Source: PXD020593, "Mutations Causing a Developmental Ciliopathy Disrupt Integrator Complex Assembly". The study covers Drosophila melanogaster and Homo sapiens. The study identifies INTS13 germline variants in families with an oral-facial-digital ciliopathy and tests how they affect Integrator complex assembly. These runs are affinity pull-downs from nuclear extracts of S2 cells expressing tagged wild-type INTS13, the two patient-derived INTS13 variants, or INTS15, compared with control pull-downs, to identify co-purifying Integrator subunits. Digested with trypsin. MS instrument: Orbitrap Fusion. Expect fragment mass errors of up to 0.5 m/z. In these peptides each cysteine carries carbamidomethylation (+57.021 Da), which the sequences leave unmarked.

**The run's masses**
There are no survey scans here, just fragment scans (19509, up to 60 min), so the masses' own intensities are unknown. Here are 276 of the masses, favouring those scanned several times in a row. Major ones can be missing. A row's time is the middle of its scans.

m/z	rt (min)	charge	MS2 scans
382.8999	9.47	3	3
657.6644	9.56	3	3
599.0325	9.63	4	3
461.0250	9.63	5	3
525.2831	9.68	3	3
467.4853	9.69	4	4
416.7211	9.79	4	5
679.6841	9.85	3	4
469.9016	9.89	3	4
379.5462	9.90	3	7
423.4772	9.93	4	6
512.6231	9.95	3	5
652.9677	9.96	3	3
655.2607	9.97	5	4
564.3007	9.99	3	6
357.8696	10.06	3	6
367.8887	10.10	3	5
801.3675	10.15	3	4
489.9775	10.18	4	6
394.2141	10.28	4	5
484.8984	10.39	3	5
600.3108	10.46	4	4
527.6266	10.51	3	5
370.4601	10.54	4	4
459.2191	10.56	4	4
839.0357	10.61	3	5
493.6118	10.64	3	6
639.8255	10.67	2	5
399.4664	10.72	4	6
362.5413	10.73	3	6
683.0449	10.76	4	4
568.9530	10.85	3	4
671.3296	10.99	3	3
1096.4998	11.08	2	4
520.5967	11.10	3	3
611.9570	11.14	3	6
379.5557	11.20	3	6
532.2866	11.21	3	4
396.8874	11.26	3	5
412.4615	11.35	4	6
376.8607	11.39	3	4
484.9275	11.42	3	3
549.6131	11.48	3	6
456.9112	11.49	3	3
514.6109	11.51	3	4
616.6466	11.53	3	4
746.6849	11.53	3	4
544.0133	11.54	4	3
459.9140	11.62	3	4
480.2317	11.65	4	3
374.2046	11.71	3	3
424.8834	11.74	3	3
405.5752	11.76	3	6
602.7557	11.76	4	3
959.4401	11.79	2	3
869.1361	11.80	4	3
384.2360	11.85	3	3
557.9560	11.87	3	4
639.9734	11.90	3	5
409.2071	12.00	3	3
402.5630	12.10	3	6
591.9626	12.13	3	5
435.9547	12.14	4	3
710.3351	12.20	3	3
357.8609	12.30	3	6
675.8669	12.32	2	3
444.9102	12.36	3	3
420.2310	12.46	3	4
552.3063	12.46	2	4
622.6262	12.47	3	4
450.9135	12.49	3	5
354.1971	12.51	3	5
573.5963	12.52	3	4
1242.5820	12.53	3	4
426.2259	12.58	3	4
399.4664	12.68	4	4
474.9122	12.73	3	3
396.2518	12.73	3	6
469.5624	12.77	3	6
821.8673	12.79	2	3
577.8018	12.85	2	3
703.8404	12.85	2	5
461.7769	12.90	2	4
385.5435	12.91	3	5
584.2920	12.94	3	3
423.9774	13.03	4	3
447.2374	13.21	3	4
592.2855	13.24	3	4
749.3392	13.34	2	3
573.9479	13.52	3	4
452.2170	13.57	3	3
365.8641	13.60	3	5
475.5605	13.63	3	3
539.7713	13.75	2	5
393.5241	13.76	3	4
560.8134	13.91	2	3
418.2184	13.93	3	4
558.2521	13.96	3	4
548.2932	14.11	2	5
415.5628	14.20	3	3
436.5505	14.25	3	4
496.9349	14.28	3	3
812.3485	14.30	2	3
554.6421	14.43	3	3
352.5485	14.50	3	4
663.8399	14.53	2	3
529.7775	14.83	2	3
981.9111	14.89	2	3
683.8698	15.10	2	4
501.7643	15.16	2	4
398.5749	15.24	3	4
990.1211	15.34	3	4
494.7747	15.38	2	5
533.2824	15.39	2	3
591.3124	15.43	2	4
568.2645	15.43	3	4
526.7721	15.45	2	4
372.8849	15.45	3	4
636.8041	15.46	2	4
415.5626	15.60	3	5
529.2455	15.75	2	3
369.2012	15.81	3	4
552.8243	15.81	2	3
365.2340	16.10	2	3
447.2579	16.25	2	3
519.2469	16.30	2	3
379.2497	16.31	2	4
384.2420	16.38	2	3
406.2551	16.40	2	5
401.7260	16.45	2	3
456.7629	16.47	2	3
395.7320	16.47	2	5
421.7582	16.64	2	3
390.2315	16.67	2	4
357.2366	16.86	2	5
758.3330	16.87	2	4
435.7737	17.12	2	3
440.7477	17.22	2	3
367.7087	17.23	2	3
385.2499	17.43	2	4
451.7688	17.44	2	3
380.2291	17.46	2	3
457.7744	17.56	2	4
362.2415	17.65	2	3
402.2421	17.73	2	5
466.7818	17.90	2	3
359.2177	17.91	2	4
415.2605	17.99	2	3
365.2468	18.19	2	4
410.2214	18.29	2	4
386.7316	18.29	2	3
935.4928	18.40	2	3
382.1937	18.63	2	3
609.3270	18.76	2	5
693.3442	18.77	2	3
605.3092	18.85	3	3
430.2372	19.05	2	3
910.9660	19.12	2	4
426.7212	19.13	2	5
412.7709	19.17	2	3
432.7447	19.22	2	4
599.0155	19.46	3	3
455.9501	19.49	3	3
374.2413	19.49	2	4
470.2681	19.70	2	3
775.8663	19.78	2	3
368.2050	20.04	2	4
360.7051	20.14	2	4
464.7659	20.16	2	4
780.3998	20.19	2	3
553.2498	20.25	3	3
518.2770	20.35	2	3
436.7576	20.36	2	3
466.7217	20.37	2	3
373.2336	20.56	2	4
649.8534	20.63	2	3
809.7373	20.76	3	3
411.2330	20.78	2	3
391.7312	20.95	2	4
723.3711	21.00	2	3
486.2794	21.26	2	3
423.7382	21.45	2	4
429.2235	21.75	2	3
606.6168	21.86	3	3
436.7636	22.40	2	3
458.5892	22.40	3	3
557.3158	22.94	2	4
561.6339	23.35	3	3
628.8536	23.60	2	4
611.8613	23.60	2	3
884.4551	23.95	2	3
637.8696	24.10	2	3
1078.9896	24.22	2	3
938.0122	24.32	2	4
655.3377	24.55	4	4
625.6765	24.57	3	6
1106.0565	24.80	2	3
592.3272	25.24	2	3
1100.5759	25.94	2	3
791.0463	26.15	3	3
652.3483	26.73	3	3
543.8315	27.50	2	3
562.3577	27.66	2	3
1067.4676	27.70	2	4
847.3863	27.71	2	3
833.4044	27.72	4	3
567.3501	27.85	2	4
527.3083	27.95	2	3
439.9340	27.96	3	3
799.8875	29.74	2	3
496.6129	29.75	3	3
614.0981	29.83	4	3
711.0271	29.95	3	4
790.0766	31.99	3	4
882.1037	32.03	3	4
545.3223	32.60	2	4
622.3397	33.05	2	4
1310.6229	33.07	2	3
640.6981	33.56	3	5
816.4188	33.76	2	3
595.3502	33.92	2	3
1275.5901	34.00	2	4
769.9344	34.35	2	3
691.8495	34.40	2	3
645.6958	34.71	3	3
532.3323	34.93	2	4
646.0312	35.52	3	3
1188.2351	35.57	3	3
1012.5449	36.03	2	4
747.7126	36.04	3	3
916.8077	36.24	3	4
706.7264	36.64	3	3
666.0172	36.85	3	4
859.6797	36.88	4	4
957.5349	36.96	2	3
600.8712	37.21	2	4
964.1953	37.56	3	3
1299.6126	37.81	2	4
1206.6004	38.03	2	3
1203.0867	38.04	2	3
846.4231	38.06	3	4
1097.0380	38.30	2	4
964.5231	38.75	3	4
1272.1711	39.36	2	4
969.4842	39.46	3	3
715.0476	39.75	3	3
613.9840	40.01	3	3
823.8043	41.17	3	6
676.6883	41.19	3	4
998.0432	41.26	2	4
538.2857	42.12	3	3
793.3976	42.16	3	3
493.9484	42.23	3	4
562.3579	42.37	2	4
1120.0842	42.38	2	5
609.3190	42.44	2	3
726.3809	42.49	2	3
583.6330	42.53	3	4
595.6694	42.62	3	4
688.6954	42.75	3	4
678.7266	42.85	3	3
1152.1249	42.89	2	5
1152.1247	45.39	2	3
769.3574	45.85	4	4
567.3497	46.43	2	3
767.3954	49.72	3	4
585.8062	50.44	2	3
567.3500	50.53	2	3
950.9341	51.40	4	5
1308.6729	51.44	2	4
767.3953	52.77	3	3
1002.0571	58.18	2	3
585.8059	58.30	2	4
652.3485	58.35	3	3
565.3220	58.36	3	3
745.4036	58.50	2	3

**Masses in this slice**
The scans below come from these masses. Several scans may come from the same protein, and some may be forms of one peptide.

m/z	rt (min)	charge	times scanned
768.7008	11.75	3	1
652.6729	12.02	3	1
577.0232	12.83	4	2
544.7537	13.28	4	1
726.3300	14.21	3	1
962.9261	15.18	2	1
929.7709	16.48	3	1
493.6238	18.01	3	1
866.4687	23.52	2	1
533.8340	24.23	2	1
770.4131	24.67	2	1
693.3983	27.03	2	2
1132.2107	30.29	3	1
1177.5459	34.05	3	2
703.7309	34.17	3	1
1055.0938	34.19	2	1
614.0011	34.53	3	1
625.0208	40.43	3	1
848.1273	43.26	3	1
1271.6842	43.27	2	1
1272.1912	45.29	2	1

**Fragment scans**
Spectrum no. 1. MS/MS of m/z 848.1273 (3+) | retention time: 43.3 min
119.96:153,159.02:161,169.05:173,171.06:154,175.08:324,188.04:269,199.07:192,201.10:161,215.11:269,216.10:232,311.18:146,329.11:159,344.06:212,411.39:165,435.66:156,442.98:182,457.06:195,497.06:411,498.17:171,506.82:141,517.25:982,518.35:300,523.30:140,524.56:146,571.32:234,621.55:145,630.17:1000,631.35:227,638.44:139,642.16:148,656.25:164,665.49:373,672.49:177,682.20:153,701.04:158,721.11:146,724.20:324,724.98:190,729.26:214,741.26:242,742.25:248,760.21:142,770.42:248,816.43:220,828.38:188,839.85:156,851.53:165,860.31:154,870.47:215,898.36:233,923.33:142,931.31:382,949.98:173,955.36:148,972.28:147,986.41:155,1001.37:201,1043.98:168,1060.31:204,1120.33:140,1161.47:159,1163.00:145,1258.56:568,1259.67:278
Proposed sequence: NTLSVLLETLEAPTEDSVLGALTR
Assignment confidence: 0.99
From: Putative ATP-dependent RNA helicase DHX57 (Dmel\CG1582, Q9VZ55, Drosophila melanogaster)
Fragment assignments:
y1: 175.08
a2: 188.04
b2-NH3: 199.07
b3: 329.11
b5-H2O: 497.06
y5: 517.25
y5 isotope: 518.35
y6: 630.17
y6 isotope: 631.35
y13++: 665.49
b7-NH3: 724.20
y7: 729.26
b7: 741.26
b14++: 742.25
y8: 816.43
b8: 870.47
b17-H2O++: 898.36
y9: 931.31
y10: 1060.31
y11: 1161.47
y12: 1258.56
y12 isotope: 1259.67

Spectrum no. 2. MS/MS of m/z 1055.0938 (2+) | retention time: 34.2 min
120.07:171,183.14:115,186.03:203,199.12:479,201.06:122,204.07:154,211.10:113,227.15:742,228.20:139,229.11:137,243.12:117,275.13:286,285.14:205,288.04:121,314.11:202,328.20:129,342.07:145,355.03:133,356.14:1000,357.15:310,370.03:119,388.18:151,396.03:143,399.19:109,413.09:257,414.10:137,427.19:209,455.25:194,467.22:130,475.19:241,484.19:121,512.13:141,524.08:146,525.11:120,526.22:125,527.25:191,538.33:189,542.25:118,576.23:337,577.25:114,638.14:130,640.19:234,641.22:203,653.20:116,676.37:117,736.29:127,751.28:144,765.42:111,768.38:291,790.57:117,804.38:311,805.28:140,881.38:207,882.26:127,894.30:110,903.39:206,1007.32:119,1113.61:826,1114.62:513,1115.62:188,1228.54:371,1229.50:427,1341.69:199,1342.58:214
Proposed sequence: LIEVGQQIDPIVEVTSLAGK
Assignment confidence: 0.99
From: Protein 4.1 homolog (cora, Q9V8R9, Drosophila melanogaster)
Fragment assignments:
y2-H2O: 186.03
a2: 199.12
y2: 204.07
b2: 227.15
y3: 275.13
a3: 328.20
b3: 356.14
b3 isotope: 357.15
y4: 388.18
a4: 427.19
b4: 455.25
y5: 475.19
a5: 484.19
b5: 512.13
y6: 576.23
y6 isotope: 577.25
b6: 640.19
b7-NH3: 751.28
b7: 768.38
y8: 804.38
y8 isotope: 805.28
b8: 881.38
b8 isotope: 882.26
y9: 903.39
y11: 1113.61
y11 isotope: 1114.62
y12: 1228.54
y13: 1341.69

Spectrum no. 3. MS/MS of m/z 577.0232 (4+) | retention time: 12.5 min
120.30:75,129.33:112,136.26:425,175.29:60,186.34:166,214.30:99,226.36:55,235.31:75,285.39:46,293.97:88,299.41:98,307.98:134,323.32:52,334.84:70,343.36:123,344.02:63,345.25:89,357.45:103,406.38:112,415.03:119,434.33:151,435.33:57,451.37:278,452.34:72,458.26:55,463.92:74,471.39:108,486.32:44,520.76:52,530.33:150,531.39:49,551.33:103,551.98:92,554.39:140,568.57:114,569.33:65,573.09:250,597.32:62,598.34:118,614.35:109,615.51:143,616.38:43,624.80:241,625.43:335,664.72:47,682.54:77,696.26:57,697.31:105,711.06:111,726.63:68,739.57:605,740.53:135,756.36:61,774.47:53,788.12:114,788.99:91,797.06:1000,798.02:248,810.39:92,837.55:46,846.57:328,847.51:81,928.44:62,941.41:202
Proposed sequence: KANHYVN(deam)GGDFGNREDQINR
Assignment confidence: 0.85
From: Large ribosomal subunit protein uL30 (RpL7, P32100, Drosophila melanogaster)
Fragment assignments:
imm. Y: 136.26
y1: 175.29
b4++: 226.36
b5++: 307.98
y5++: 323.32
b6++: 357.45
b7++: 415.03
b4: 451.37
b4 isotope: 452.34
y4: 530.33
y4 isotope: 531.39
y9++: 551.33
b15+++: 554.39
b5-NH3: 597.32
b5: 614.35
y10++: 624.80
y11++: 682.54
b6-NH3: 696.26
y12++: 711.06
y13++: 739.57
y6-H2O: 756.36
y6: 774.47
y14++: 797.06
b7-H2O: 810.39
y15++: 846.57

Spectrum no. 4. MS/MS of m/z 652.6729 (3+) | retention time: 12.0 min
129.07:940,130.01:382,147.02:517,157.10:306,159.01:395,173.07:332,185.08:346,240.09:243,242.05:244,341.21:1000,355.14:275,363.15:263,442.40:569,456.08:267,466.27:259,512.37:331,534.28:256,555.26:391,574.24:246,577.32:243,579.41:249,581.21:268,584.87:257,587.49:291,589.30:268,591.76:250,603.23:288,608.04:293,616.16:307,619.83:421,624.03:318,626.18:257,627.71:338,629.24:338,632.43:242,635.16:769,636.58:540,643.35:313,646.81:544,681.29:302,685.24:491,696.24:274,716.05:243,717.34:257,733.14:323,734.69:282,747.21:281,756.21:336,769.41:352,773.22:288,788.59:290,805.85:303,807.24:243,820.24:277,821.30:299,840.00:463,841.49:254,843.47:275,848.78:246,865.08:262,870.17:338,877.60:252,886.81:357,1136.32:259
Proposed sequence: LATTTSHSTAAASATAATPPK
Assignment confidence: 0.90
From: Protein chiffon (chif, Q9NK54, Drosophila melanogaster)
Fragment assignments:
y1-H2O: 129.07
y1: 147.02
a2: 157.10
b2: 185.08
y3: 341.21
y4: 442.40
y13++: 579.41
b14++: 636.58
parent-H2O+++: 646.81
y7: 685.24
y16++: 734.69
y8: 756.21
y9: 843.47
y19-H2O++: 877.60
y19++: 886.81

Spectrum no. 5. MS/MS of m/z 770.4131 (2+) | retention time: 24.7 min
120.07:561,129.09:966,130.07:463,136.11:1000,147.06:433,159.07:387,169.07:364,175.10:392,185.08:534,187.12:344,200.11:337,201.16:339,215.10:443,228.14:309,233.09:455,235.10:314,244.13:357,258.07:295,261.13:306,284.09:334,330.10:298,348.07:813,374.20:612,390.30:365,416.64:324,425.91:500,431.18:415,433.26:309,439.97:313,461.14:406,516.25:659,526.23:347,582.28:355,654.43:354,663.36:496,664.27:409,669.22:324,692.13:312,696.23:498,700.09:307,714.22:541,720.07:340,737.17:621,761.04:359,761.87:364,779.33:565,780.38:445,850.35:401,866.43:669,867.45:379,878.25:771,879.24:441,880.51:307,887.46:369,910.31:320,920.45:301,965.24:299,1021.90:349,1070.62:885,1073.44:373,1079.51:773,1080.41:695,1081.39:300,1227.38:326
Proposed sequence: MTDLGGVGLGLELHK
Assignment confidence: 0.99
From: E3 ubiquitin-protein ligase Hakai (Hakai, M9PBE2, Drosophila melanogaster)
Fragment assignments:
y1-H2O: 129.09
y1: 147.06
b2: 233.09
y2: 284.09
b3-H2O: 330.10
b3: 348.07
b4: 461.14
y4: 526.23
y13++: 654.43
y6: 696.23
y8: 866.43
y8 isotope: 867.45
y11: 1079.51

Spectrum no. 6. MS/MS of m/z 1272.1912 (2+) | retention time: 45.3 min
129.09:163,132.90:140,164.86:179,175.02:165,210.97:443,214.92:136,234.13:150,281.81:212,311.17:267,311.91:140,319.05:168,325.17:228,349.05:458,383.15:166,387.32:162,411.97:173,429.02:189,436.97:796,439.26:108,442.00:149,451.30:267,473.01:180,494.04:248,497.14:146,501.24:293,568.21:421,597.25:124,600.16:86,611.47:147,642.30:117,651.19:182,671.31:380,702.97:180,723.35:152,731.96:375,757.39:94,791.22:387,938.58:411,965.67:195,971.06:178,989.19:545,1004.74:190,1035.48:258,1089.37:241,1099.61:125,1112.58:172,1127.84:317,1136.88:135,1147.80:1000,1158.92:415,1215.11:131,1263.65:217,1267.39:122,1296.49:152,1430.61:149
Proposed sequence: (pyro)-QVLLMYPIMSTGNTVLQAVNVLR
Assignment confidence: 0.90
From: Uracil phosphoribosyltransferase homolog (kri, M9PHI7, Drosophila melanogaster)
Fragment assignments:
y1: 175.02
b2: 210.97
y3: 387.32
y4: 501.24
b5: 568.21
y5: 600.16
y12++: 642.30
y6: 671.31
y10: 1112.58

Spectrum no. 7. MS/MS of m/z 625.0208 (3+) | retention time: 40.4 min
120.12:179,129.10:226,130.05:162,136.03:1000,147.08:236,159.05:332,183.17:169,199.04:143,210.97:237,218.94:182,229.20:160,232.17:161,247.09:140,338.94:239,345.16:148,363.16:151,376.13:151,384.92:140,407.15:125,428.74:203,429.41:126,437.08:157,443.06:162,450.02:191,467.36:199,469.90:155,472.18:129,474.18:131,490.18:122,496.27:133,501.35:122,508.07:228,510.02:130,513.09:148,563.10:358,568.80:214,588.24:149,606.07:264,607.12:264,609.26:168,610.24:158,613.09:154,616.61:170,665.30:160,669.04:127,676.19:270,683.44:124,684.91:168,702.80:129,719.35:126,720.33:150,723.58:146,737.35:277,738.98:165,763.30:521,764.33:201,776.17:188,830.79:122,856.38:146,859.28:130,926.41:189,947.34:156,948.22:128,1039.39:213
Proposed sequence: QPLWVLPLYSLLSSEK
Assignment confidence: 0.99
From: Probable ATP-dependent RNA helicase kurz (kz, O46072, Drosophila melanogaster)
Fragment assignments:
imm. Y: 136.03
y1: 147.08
imm. W: 159.05
b3: 338.94
y3: 363.16
y4: 450.02
b8++: 474.18
b4-NH3: 508.07
y5: 563.10
y10++: 568.80
b5-NH3: 607.12
y6: 676.19
b6: 737.35
y7: 763.30
y7 isotope: 764.33
y8: 926.41
b8: 947.34
y9: 1039.39

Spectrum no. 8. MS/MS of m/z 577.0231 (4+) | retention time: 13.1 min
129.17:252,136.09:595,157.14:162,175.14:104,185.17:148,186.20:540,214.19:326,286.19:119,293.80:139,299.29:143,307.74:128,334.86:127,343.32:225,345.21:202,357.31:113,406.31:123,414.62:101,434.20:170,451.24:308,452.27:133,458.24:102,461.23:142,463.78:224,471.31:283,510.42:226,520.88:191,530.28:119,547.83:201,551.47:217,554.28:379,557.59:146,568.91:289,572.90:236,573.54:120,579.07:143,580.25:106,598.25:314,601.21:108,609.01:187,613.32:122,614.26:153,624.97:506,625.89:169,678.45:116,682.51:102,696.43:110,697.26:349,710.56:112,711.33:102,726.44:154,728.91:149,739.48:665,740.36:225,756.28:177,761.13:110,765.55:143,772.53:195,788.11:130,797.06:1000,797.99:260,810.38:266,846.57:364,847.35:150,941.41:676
Same precursor as scan 3. The peaks in common include that scan's y1, y4, y9++, y10++, y11++, y13++, y14++ and y15++.
Proposed sequence: KANHYVN(deam)GGDFGNREDQINR
Assignment confidence: 0.95
From: Large ribosomal subunit protein uL30 (RpL7, P32100, Drosophila melanogaster)
Fragment assignments:
imm. Y: 136.09
y1-H2O: 157.14
y1: 175.14
a3: 286.19
b5++: 307.74
b6++: 357.31
b4: 451.24
y4: 530.28
y9++: 551.47
b15+++: 554.28
b5: 614.26
y10++: 624.97
y11++: 682.51
y13++: 739.48
y14++: 797.06
b7-H2O: 810.38
y15++: 846.57

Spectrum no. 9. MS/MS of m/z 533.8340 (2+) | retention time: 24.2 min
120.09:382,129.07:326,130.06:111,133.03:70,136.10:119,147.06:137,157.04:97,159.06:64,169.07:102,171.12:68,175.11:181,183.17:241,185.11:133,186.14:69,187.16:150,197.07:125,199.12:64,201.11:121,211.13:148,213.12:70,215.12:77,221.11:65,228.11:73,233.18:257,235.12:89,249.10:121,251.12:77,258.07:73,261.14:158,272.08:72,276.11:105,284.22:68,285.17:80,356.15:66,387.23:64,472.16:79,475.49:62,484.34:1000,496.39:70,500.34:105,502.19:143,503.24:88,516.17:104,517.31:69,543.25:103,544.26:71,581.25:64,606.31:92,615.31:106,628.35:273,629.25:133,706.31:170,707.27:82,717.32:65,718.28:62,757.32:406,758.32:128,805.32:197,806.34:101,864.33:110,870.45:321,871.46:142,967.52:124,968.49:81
Proposed sequence: VPLEQIVLR
Assignment confidence: 0.99
From: Putative ATP-dependent RNA helicase DHX57 (Dmel\CG1582, Q9VZ55, Drosophila melanogaster)
Fragment assignments:
y1-H2O: 157.04
a2: 169.07
y1: 175.11
b2: 197.07
y3: 387.23
y8++: 484.34
y4: 500.34
y5: 628.35
y5 isotope: 629.25
y6: 757.32
y6 isotope: 758.32
y7: 870.45
y7 isotope: 871.46
y8: 967.52
y8 isotope: 968.49

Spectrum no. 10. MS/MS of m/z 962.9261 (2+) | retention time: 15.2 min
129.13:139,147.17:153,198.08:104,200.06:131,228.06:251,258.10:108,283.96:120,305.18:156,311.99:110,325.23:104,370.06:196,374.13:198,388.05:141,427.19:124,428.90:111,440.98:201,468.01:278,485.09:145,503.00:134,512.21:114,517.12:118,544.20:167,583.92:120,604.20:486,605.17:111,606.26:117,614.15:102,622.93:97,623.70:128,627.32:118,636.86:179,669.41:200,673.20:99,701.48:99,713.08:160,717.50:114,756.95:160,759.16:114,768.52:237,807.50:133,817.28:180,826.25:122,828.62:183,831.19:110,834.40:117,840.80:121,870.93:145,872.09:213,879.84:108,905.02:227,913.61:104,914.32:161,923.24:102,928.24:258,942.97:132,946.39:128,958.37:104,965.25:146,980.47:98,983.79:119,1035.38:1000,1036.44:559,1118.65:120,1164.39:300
Proposed sequence: SSAQEEEEPTCSLTASAK
Assignment confidence: 0.90
From: Kinesin-like protein at 67A, isoform A (Klp67A, Q9VSW5, Drosophila melanogaster)
Fragment assignments:
y1-H2O: 129.13
y1: 147.17
y2-H2O: 200.06
b3-H2O: 228.06
y3: 305.18
b4: 374.13
b5-H2O: 485.09
b5: 503.00
a6: 604.20
b6-H2O: 614.15
y10: 1035.38
y10 isotope: 1036.44
y11: 1164.39

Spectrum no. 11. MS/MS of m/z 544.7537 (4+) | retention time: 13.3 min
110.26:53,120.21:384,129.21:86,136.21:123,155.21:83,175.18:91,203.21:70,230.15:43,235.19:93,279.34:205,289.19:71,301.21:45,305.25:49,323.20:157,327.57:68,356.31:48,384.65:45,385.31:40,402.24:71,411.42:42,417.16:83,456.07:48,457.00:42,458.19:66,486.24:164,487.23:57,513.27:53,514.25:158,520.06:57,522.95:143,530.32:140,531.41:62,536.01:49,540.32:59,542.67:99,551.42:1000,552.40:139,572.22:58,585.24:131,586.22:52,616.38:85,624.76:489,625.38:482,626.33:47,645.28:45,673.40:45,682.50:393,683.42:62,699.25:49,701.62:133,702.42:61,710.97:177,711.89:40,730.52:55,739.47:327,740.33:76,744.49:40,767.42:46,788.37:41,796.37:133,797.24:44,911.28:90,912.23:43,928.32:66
Against scan 8, this peptide measures about 129.08 Da lighter. The peaks in common include scan 8's y1, y4, y9++, y10++, y11++ and y13++.
Proposed sequence: ANHYVNGGDFGNREDQINR
Assignment confidence: 0.99
From: Large ribosomal subunit protein uL30 (RpL7, P32100, Drosophila melanogaster)
Fragment assignments:
imm. F: 120.21
imm. Y: 136.21
y1: 175.18
y2: 289.19
b3-H2O: 305.25
b3: 323.20
y3: 402.24
y10+++: 417.16
a4: 458.19
b4: 486.24
b4 isotope: 487.23
y4-NH3: 513.27
y8++: 522.95
y4: 530.32
y4 isotope: 531.41
y9++: 551.42
b5: 585.24
b5 isotope: 586.22
y10++: 624.76
y5: 645.28
y11++: 682.50
b6: 699.25
y12++: 710.97
y13++: 739.47
y14++ or b8-NH3: 796.37
b9: 928.32

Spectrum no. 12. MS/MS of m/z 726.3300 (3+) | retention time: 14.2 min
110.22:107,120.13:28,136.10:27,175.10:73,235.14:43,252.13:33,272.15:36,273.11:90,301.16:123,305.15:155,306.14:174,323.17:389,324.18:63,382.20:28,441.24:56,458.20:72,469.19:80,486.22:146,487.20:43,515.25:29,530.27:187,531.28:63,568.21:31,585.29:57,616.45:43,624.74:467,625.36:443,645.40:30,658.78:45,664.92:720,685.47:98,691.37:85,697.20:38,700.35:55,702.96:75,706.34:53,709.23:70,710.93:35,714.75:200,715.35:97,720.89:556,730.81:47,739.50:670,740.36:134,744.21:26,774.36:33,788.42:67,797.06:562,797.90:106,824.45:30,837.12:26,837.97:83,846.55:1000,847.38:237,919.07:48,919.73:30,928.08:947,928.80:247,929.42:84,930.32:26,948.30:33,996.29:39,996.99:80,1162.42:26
Against scan 11, the neutral mass is about 0.98 Da heavier. Recurring here: that scan's b3, b4, b5, y1, y4, y5, y12++ and y13++.
Proposed sequence: ANHYVN(deam)GGDFGNREDQINR
Assignment confidence: 0.99
From: Large ribosomal subunit protein uL30 (RpL7, P32100, Drosophila melanogaster)
Fragment assignments:
imm. H: 110.22
imm. F: 120.13
imm. Y: 136.10
y1: 175.10
y2-NH3: 272.15
b3-H2O: 305.15
b3-NH3: 306.14
b3: 323.17
b4-NH3: 469.19
b4: 486.22
b4 isotope: 487.20
y4: 530.27
y4 isotope: 531.28
b5-NH3: 568.21
b5: 585.29
y10++ or b12++: 624.74
y5: 645.40
y17+++: 664.92
b6: 700.35
y12++: 710.93
y13++: 739.50
y6: 774.36
y14++: 797.06
b15++: 824.45
y15++: 846.55
y16++: 928.08
b9: 929.42
b9 isotope: 930.32

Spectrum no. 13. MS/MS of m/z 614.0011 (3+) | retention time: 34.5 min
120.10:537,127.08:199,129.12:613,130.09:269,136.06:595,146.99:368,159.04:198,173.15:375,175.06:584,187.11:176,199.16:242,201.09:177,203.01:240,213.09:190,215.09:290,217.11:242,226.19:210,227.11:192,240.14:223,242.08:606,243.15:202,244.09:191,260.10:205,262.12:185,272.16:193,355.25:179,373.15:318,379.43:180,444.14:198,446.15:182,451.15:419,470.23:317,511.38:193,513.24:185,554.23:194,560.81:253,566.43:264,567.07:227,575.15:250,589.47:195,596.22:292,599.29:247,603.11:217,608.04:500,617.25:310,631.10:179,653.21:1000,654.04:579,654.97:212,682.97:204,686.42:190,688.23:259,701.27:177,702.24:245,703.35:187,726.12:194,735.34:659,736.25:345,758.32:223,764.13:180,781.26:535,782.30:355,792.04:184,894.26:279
Proposed sequence: QEIYDAFDKIFPILK
Assignment confidence: 0.99
From: TATA-box-binding protein (Tbp, P20227, Drosophila melanogaster)
Fragment assignments:
imm. F: 120.10
imm. Y: 136.06
y1: 146.99
y3++: 187.11
y2-H2O: 242.08
y2: 260.10
y3-H2O: 355.25
y3: 373.15
y4: 470.23
y9++: 560.81
y10++: 596.22
y5-H2O: 599.29
parent-H2O+++: 608.04
y5: 617.25
b5-H2O: 631.10
b6-H2O: 702.24
y12++: 735.34
y13++: 792.04

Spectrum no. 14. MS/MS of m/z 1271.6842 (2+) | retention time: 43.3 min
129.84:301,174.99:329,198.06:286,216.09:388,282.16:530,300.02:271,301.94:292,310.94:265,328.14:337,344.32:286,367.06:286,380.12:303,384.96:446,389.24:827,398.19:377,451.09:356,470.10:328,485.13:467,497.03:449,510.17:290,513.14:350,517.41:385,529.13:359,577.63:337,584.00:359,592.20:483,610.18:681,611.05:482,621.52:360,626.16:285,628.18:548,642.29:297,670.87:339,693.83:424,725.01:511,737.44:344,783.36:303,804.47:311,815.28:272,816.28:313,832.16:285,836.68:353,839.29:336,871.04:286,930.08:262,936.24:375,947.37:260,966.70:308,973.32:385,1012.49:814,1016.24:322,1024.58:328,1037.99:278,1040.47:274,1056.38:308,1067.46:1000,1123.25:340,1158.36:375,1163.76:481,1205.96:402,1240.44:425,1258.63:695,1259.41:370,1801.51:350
Same neutral mass as scan 1, in a different charge state and at about the same time. Shared peaks include that scan's y1, y5 and y12.
Proposed sequence: NTLSVLLETLEAPTEDSVLGALTR
Assignment confidence: 0.90
From: Putative ATP-dependent RNA helicase DHX57 (Dmel\CG1582, Q9VZ55, Drosophila melanogaster)
Fragment assignments:
y1: 174.99
b2-H2O: 198.06
b2: 216.09
y3: 389.24
b4-H2O: 398.19
y5: 517.41
y12: 1258.63

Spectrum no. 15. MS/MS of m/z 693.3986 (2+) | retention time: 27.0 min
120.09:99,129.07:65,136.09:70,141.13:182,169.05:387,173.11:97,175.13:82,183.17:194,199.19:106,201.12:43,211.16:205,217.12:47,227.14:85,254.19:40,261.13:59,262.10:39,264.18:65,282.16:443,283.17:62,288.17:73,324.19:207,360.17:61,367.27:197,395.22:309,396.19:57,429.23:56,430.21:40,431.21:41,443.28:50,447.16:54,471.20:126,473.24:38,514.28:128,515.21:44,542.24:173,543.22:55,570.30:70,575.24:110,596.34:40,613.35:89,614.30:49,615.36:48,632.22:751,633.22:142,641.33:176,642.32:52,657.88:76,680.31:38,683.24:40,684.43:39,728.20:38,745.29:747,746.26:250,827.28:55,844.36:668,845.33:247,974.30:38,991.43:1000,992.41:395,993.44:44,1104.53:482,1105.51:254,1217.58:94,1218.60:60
Proposed sequence: APILFVIGQNSAR
Assignment confidence: 0.99
From: LD22513p (Rcd1, Q8T076, Drosophila melanogaster)
Fragment assignments:
imm. F: 120.09
a2: 141.13
b2: 169.05
y1: 175.13
a3: 254.19
b3-H2O: 264.18
b3: 282.16
a4: 367.27
b4: 395.22
b4 isotope: 396.19
y4-H2O: 429.23
y4: 447.16
a5: 514.28
b5: 542.24
b5 isotope: 543.22
y5: 575.24
a6: 613.35
y6: 632.22
y6 isotope: 633.22
b6: 641.33
b6 isotope: 642.32
y12++: 657.88
y7-NH3: 728.20
y7: 745.29
y7 isotope: 746.26
y8-NH3: 827.28
y8: 844.36
y8 isotope: 845.33
y9: 991.43
y9 isotope: 992.41
y10: 1104.53
y10 isotope: 1105.51
y11: 1217.58
y11 isotope: 1218.60

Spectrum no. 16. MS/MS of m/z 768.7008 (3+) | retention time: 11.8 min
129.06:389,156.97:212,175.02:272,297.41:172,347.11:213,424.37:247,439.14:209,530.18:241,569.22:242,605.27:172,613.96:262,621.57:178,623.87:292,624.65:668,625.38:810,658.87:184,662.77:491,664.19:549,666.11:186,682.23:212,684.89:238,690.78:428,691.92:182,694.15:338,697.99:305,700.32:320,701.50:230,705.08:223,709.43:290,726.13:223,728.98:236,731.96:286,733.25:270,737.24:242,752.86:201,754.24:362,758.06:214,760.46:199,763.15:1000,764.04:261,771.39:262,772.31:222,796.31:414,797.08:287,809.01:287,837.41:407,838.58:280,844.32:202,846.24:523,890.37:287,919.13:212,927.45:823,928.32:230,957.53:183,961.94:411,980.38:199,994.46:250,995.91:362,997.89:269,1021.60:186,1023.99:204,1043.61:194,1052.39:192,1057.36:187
Against scan 8, the neutral mass is about 0.98 Da lighter. The peaks in common include that scan's y1, y4, y10++, y11++ and y15++.
Proposed sequence: KANHYVNGGDFGNREDQINR
Assignment confidence: 0.90
From: Large ribosomal subunit protein uL30 (RpL7, P32100, Drosophila melanogaster)
Fragment assignments:
y1: 175.02
y4: 530.18
y10++: 624.65
y11++: 682.23
y19+++: 726.13
y14++: 796.31
y15++: 846.24
y16++: 927.45
y17++: 995.91

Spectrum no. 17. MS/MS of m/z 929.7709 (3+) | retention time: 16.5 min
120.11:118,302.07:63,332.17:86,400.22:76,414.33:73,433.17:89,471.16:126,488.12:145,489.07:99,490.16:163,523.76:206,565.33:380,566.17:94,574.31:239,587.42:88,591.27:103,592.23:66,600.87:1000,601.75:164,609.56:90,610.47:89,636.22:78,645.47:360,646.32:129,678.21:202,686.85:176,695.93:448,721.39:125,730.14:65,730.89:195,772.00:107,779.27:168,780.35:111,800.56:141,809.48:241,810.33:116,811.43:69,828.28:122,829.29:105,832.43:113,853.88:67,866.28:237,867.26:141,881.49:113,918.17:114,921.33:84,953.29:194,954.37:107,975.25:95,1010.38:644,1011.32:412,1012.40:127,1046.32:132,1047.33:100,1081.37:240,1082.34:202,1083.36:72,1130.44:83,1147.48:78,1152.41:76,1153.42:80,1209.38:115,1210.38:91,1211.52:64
Proposed sequence: TPSGQTQQFATAATSTGAAGSSTSTGTGQK
Assignment confidence: 0.98
From: LD22513p (Rcd1, Q8T076, Drosophila melanogaster)
Fragment assignments:
y3: 332.17
y4: 433.17
b5: 471.16
y5: 490.16
y6: 591.27
b13++: 645.47
y7: 678.21
b14++: 695.93
b15-H2O++: 730.14
y8: 779.27
b17-H2O++: 809.48
b8: 828.28
b18++: 853.88
y9: 866.28
y9 isotope: 867.26
y10: 953.29
y10 isotope: 954.37
b9: 975.25
y11: 1010.38
y11 isotope: 1011.32
b10: 1046.32
b10 isotope: 1047.33
y12: 1081.37
y12 isotope: 1082.34
b11-NH3: 1130.44
b11: 1147.48
y13: 1152.41
y14: 1209.38
y14 isotope: 1210.38

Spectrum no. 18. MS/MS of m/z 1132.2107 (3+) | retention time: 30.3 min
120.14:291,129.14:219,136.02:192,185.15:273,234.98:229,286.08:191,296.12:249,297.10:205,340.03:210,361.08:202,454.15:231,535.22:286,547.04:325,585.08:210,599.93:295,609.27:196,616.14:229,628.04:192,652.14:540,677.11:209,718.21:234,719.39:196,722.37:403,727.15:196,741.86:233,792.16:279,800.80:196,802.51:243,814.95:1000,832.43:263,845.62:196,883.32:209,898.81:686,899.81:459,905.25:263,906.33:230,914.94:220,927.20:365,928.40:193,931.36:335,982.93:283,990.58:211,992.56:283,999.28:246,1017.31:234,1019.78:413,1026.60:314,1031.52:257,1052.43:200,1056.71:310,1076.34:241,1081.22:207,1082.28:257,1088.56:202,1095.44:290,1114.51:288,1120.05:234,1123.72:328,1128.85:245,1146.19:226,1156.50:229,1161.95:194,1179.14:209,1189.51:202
Proposed sequence: no reliable match

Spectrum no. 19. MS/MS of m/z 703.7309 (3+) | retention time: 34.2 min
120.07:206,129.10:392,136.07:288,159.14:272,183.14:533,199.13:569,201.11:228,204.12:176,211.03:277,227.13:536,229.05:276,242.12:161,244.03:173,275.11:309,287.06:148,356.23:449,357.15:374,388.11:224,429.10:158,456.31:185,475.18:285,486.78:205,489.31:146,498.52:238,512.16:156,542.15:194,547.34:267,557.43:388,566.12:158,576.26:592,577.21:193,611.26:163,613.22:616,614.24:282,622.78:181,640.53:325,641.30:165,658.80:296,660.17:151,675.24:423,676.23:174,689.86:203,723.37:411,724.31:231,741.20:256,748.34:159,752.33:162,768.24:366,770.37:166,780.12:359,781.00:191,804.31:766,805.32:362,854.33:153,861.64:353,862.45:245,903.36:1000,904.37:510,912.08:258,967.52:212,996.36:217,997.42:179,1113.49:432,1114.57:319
Same neutral mass as scan 2, in a different charge state and at about the same time. Shared peaks include that scan's y2, y3, y4, y5, y6, y8, y9 and y11.
Proposed sequence: LIEVGQQIDPIVEVTSLAGK
Assignment confidence: 0.99
From: Protein 4.1 homolog (cora, Q9V8R9, Drosophila melanogaster)
Fragment assignments:
a2: 199.13
y2: 204.12
b2: 227.13
y3: 275.11
b3: 356.23
y4: 388.11
y5: 475.18
b5: 512.16
b10++: 547.34
y11++: 557.43
y6: 576.26
y6 isotope: 577.21
y7: 675.24
y7 isotope: 676.23
b7: 768.24
y8: 804.31
y8 isotope: 805.32
b16++: 861.64
y9: 903.36
y9 isotope: 904.37
b9: 996.36
y11: 1113.49
y11 isotope: 1114.57

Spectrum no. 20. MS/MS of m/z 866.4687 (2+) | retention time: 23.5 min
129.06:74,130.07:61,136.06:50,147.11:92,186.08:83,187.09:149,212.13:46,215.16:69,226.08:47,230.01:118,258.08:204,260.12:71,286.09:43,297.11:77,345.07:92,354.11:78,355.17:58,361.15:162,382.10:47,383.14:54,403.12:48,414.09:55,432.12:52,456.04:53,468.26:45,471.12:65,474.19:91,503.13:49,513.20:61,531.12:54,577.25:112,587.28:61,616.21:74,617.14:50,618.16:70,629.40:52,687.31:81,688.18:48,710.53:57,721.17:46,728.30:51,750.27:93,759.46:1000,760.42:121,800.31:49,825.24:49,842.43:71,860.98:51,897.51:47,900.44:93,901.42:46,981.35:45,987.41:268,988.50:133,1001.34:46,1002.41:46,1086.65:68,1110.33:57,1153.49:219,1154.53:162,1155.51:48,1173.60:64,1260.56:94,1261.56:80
Proposed sequence: TLPCSSVSGQQIITLK
Assignment confidence: 0.99
From: LD22513p (Rcd1, Q8T076, Drosophila melanogaster)
Fragment assignments:
y1-H2O: 129.06
y1: 147.11
a2: 187.09
b2: 215.16
y2: 260.12
y3: 361.15
y4: 474.19
a5: 531.12
y5: 587.28
a6: 618.16
y14-H2O++: 750.27
y14++: 759.46
y8: 900.44
y8 isotope: 901.42
y9: 987.41
y9 isotope: 988.50
y10: 1086.65
y11: 1173.60
y12: 1260.56
y12 isotope: 1261.56

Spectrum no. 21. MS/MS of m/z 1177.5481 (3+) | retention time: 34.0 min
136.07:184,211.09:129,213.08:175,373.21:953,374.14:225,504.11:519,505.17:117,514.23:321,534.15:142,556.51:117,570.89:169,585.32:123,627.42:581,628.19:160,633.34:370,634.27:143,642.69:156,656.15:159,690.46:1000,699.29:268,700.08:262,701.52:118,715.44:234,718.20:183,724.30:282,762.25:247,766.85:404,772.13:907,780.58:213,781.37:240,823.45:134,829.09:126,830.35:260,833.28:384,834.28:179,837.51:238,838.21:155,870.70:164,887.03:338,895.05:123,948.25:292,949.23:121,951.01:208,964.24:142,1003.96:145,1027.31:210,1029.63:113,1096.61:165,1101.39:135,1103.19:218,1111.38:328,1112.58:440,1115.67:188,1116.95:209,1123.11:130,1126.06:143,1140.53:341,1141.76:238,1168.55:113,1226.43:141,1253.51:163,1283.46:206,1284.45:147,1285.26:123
Proposed sequence: LPCTFVTHALLGSYLVQSEMGDYDAEEMPTR
Assignment confidence: 0.99
From: Protein 4.1 homolog (cora, Q9V8R9, Drosophila melanogaster)
Fragment assignments:
imm. Y: 136.07
b2: 211.09
y3: 373.21
y3 isotope: 374.14
y4: 504.11
y4 isotope: 505.17
b9++: 514.23
b10++: 570.89
b11++: 627.42
y5: 633.34
y5 isotope: 634.27
b13++: 699.29
b6: 718.20
y6: 762.25
y13++: 772.13
y7: 833.28
y7 isotope: 834.28
b15++: 837.51
b16++: 887.03
y8: 948.25
y8 isotope: 949.23
b17++: 951.01
b9: 1027.31
y9: 1111.38
b20-H2O++: 1115.67
b10: 1140.53
y10: 1226.43
b11: 1253.51
y11: 1283.46
y11 isotope: 1284.45

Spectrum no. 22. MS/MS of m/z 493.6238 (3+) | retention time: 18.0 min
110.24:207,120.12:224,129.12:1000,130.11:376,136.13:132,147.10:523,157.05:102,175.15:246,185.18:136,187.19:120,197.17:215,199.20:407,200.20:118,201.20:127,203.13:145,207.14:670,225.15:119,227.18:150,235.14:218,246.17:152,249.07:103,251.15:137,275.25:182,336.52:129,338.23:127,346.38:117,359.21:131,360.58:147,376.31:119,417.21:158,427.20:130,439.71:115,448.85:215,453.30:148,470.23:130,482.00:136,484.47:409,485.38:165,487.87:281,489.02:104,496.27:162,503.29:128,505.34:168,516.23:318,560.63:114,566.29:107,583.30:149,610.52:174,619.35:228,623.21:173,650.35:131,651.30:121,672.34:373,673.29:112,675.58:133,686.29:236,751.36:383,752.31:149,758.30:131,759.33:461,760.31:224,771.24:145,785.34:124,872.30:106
Proposed sequence: LSIRIAANGWLHK
Assignment confidence: 0.25
From: Leishmanolysin-like peptidase (Invadolysin, Q9VH19, Drosophila melanogaster), if the peptide is right
Fragment assignments:
imm. H: 110.24
y1-H2O: 129.12
y1: 147.10
y3++: 199.20
b2: 201.20
y8++ or b9++: 448.85
b4-NH3: 453.30
b4: 470.23
parent-H2O+++: 487.87
y9++: 505.34
y4-NH3 or b5-NH3: 566.29
y4 or b5: 583.30

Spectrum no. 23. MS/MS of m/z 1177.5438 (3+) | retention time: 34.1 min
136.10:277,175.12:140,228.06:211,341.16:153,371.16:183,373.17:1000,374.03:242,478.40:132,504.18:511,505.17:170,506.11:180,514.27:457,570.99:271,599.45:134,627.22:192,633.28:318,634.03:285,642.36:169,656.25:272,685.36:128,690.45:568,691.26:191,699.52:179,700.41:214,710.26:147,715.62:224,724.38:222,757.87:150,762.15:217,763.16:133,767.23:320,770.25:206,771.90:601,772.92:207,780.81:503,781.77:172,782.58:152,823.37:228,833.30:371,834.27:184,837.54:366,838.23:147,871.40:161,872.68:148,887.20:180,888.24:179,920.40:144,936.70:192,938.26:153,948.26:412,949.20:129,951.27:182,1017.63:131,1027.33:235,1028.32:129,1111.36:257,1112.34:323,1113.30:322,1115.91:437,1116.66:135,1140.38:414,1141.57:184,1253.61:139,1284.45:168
The same precursor as scan 21 and at about the same time. Recurring here: that scan's b17++, y3, y4, y5, y6, y7, y8 and y9.
Proposed sequence: LPCTFVTHALLGSYLVQSEMGDYDAEEMPTR
Assignment confidence: 0.99
From: Protein 4.1 homolog (cora, Q9V8R9, Drosophila melanogaster)
Fragment assignments:
imm. Y: 136.10
y1: 175.12
b3: 371.16
y3: 373.17
y3 isotope: 374.03
y4: 504.18
y4 isotope: 505.17
b9++: 514.27
b10++: 570.99
b11++: 627.22
y5: 633.28
y11++: 642.36
b12++: 656.25
b13++: 699.52
y6: 762.15
y6 isotope: 763.16
b14++: 780.81
y7: 833.30
y7 isotope: 834.27
b15++: 837.54
b16++: 887.20
y16-H2O++: 920.40
y8: 948.26
y8 isotope: 949.20
b17++: 951.27
b9: 1027.33
b9 isotope: 1028.32
y9: 1111.36
b11: 1253.61

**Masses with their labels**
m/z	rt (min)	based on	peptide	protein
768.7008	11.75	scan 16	KANHYVNGGDFGNREDQINR	RpL7
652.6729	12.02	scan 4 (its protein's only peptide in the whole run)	LATTTSHSTAAASATAATPPK	chif (rests on one peptide)
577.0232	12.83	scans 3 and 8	KANHYVN(deam)GGDFGNREDQINR	RpL7
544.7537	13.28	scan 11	ANHYVNGGDFGNREDQINR	RpL7
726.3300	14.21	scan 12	ANHYVN(deam)GGDFGNREDQINR	RpL7
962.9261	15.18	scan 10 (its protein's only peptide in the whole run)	SSAQEEEEPTCSLTASAK	Klp67A (rests on one peptide)
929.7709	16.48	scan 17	TPSGQTQQFATAATSTGAAGSSTSTGTGQK	Rcd1
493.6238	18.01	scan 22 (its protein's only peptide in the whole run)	LSIRIAANGWLHK (only a guess)	Invadolysin, if the peptide is right (rests on one peptide)
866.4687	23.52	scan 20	TLPCSSVSGQQIITLK	Rcd1
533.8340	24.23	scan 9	VPLEQIVLR	Putative ATP-dependent RNA helicase DHX57 (Q9VZ55)
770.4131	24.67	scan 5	MTDLGGVGLGLELHK	Hakai
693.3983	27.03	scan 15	APILFVIGQNSAR	Rcd1
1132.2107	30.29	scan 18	unknown	-
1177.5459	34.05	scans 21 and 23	LPCTFVTHALLGSYLVQSEMGDYDAEEMPTR	cora
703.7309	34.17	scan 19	LIEVGQQIDPIVEVTSLAGK	cora
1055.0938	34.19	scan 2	LIEVGQQIDPIVEVTSLAGK	cora
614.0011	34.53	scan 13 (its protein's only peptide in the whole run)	QEIYDAFDKIFPILK	Tbp (rests on one peptide)
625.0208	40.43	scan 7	QPLWVLPLYSLLSSEK	kz
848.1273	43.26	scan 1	NTLSVLLETLEAPTEDSVLGALTR	Putative ATP-dependent RNA helicase DHX57 (Q9VZ55)
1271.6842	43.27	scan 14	NTLSVLLETLEAPTEDSVLGALTR	Putative ATP-dependent RNA helicase DHX57 (Q9VZ55)
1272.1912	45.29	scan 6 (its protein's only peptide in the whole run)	(pyro)-QVLLMYPIMSTGNTVLQAVNVLR	kri (rests on one peptide)

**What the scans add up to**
- Scans 1, 9 and 14: 2 peptides of Putative ATP-dependent RNA helicase DHX57 (Dmel\CG1582, Q9VZ55, Drosophila melanogaster). These scans cover residues 901-909 and 920-943 of its 1288 residues.
- Scans 2, 19, 21 and 23: 2 peptides of Protein 4.1 homolog (cora, Q9V8R9, Drosophila melanogaster). These scans cover residues 140-170 and 985-1004 of its 1698 residues.
- Scans 3, 8, 11, 12 and 16: 2 peptides of Large ribosomal subunit protein uL30 (RpL7, P32100, Drosophila melanogaster). These scans cover residues 227-246 of its 252 residues.
- Scans 15, 17 and 20: 3 peptides of LD22513p (Rcd1, Q8T076, Drosophila melanogaster). These scans cover residues 485-497 and 711-756 of its 1066 residues.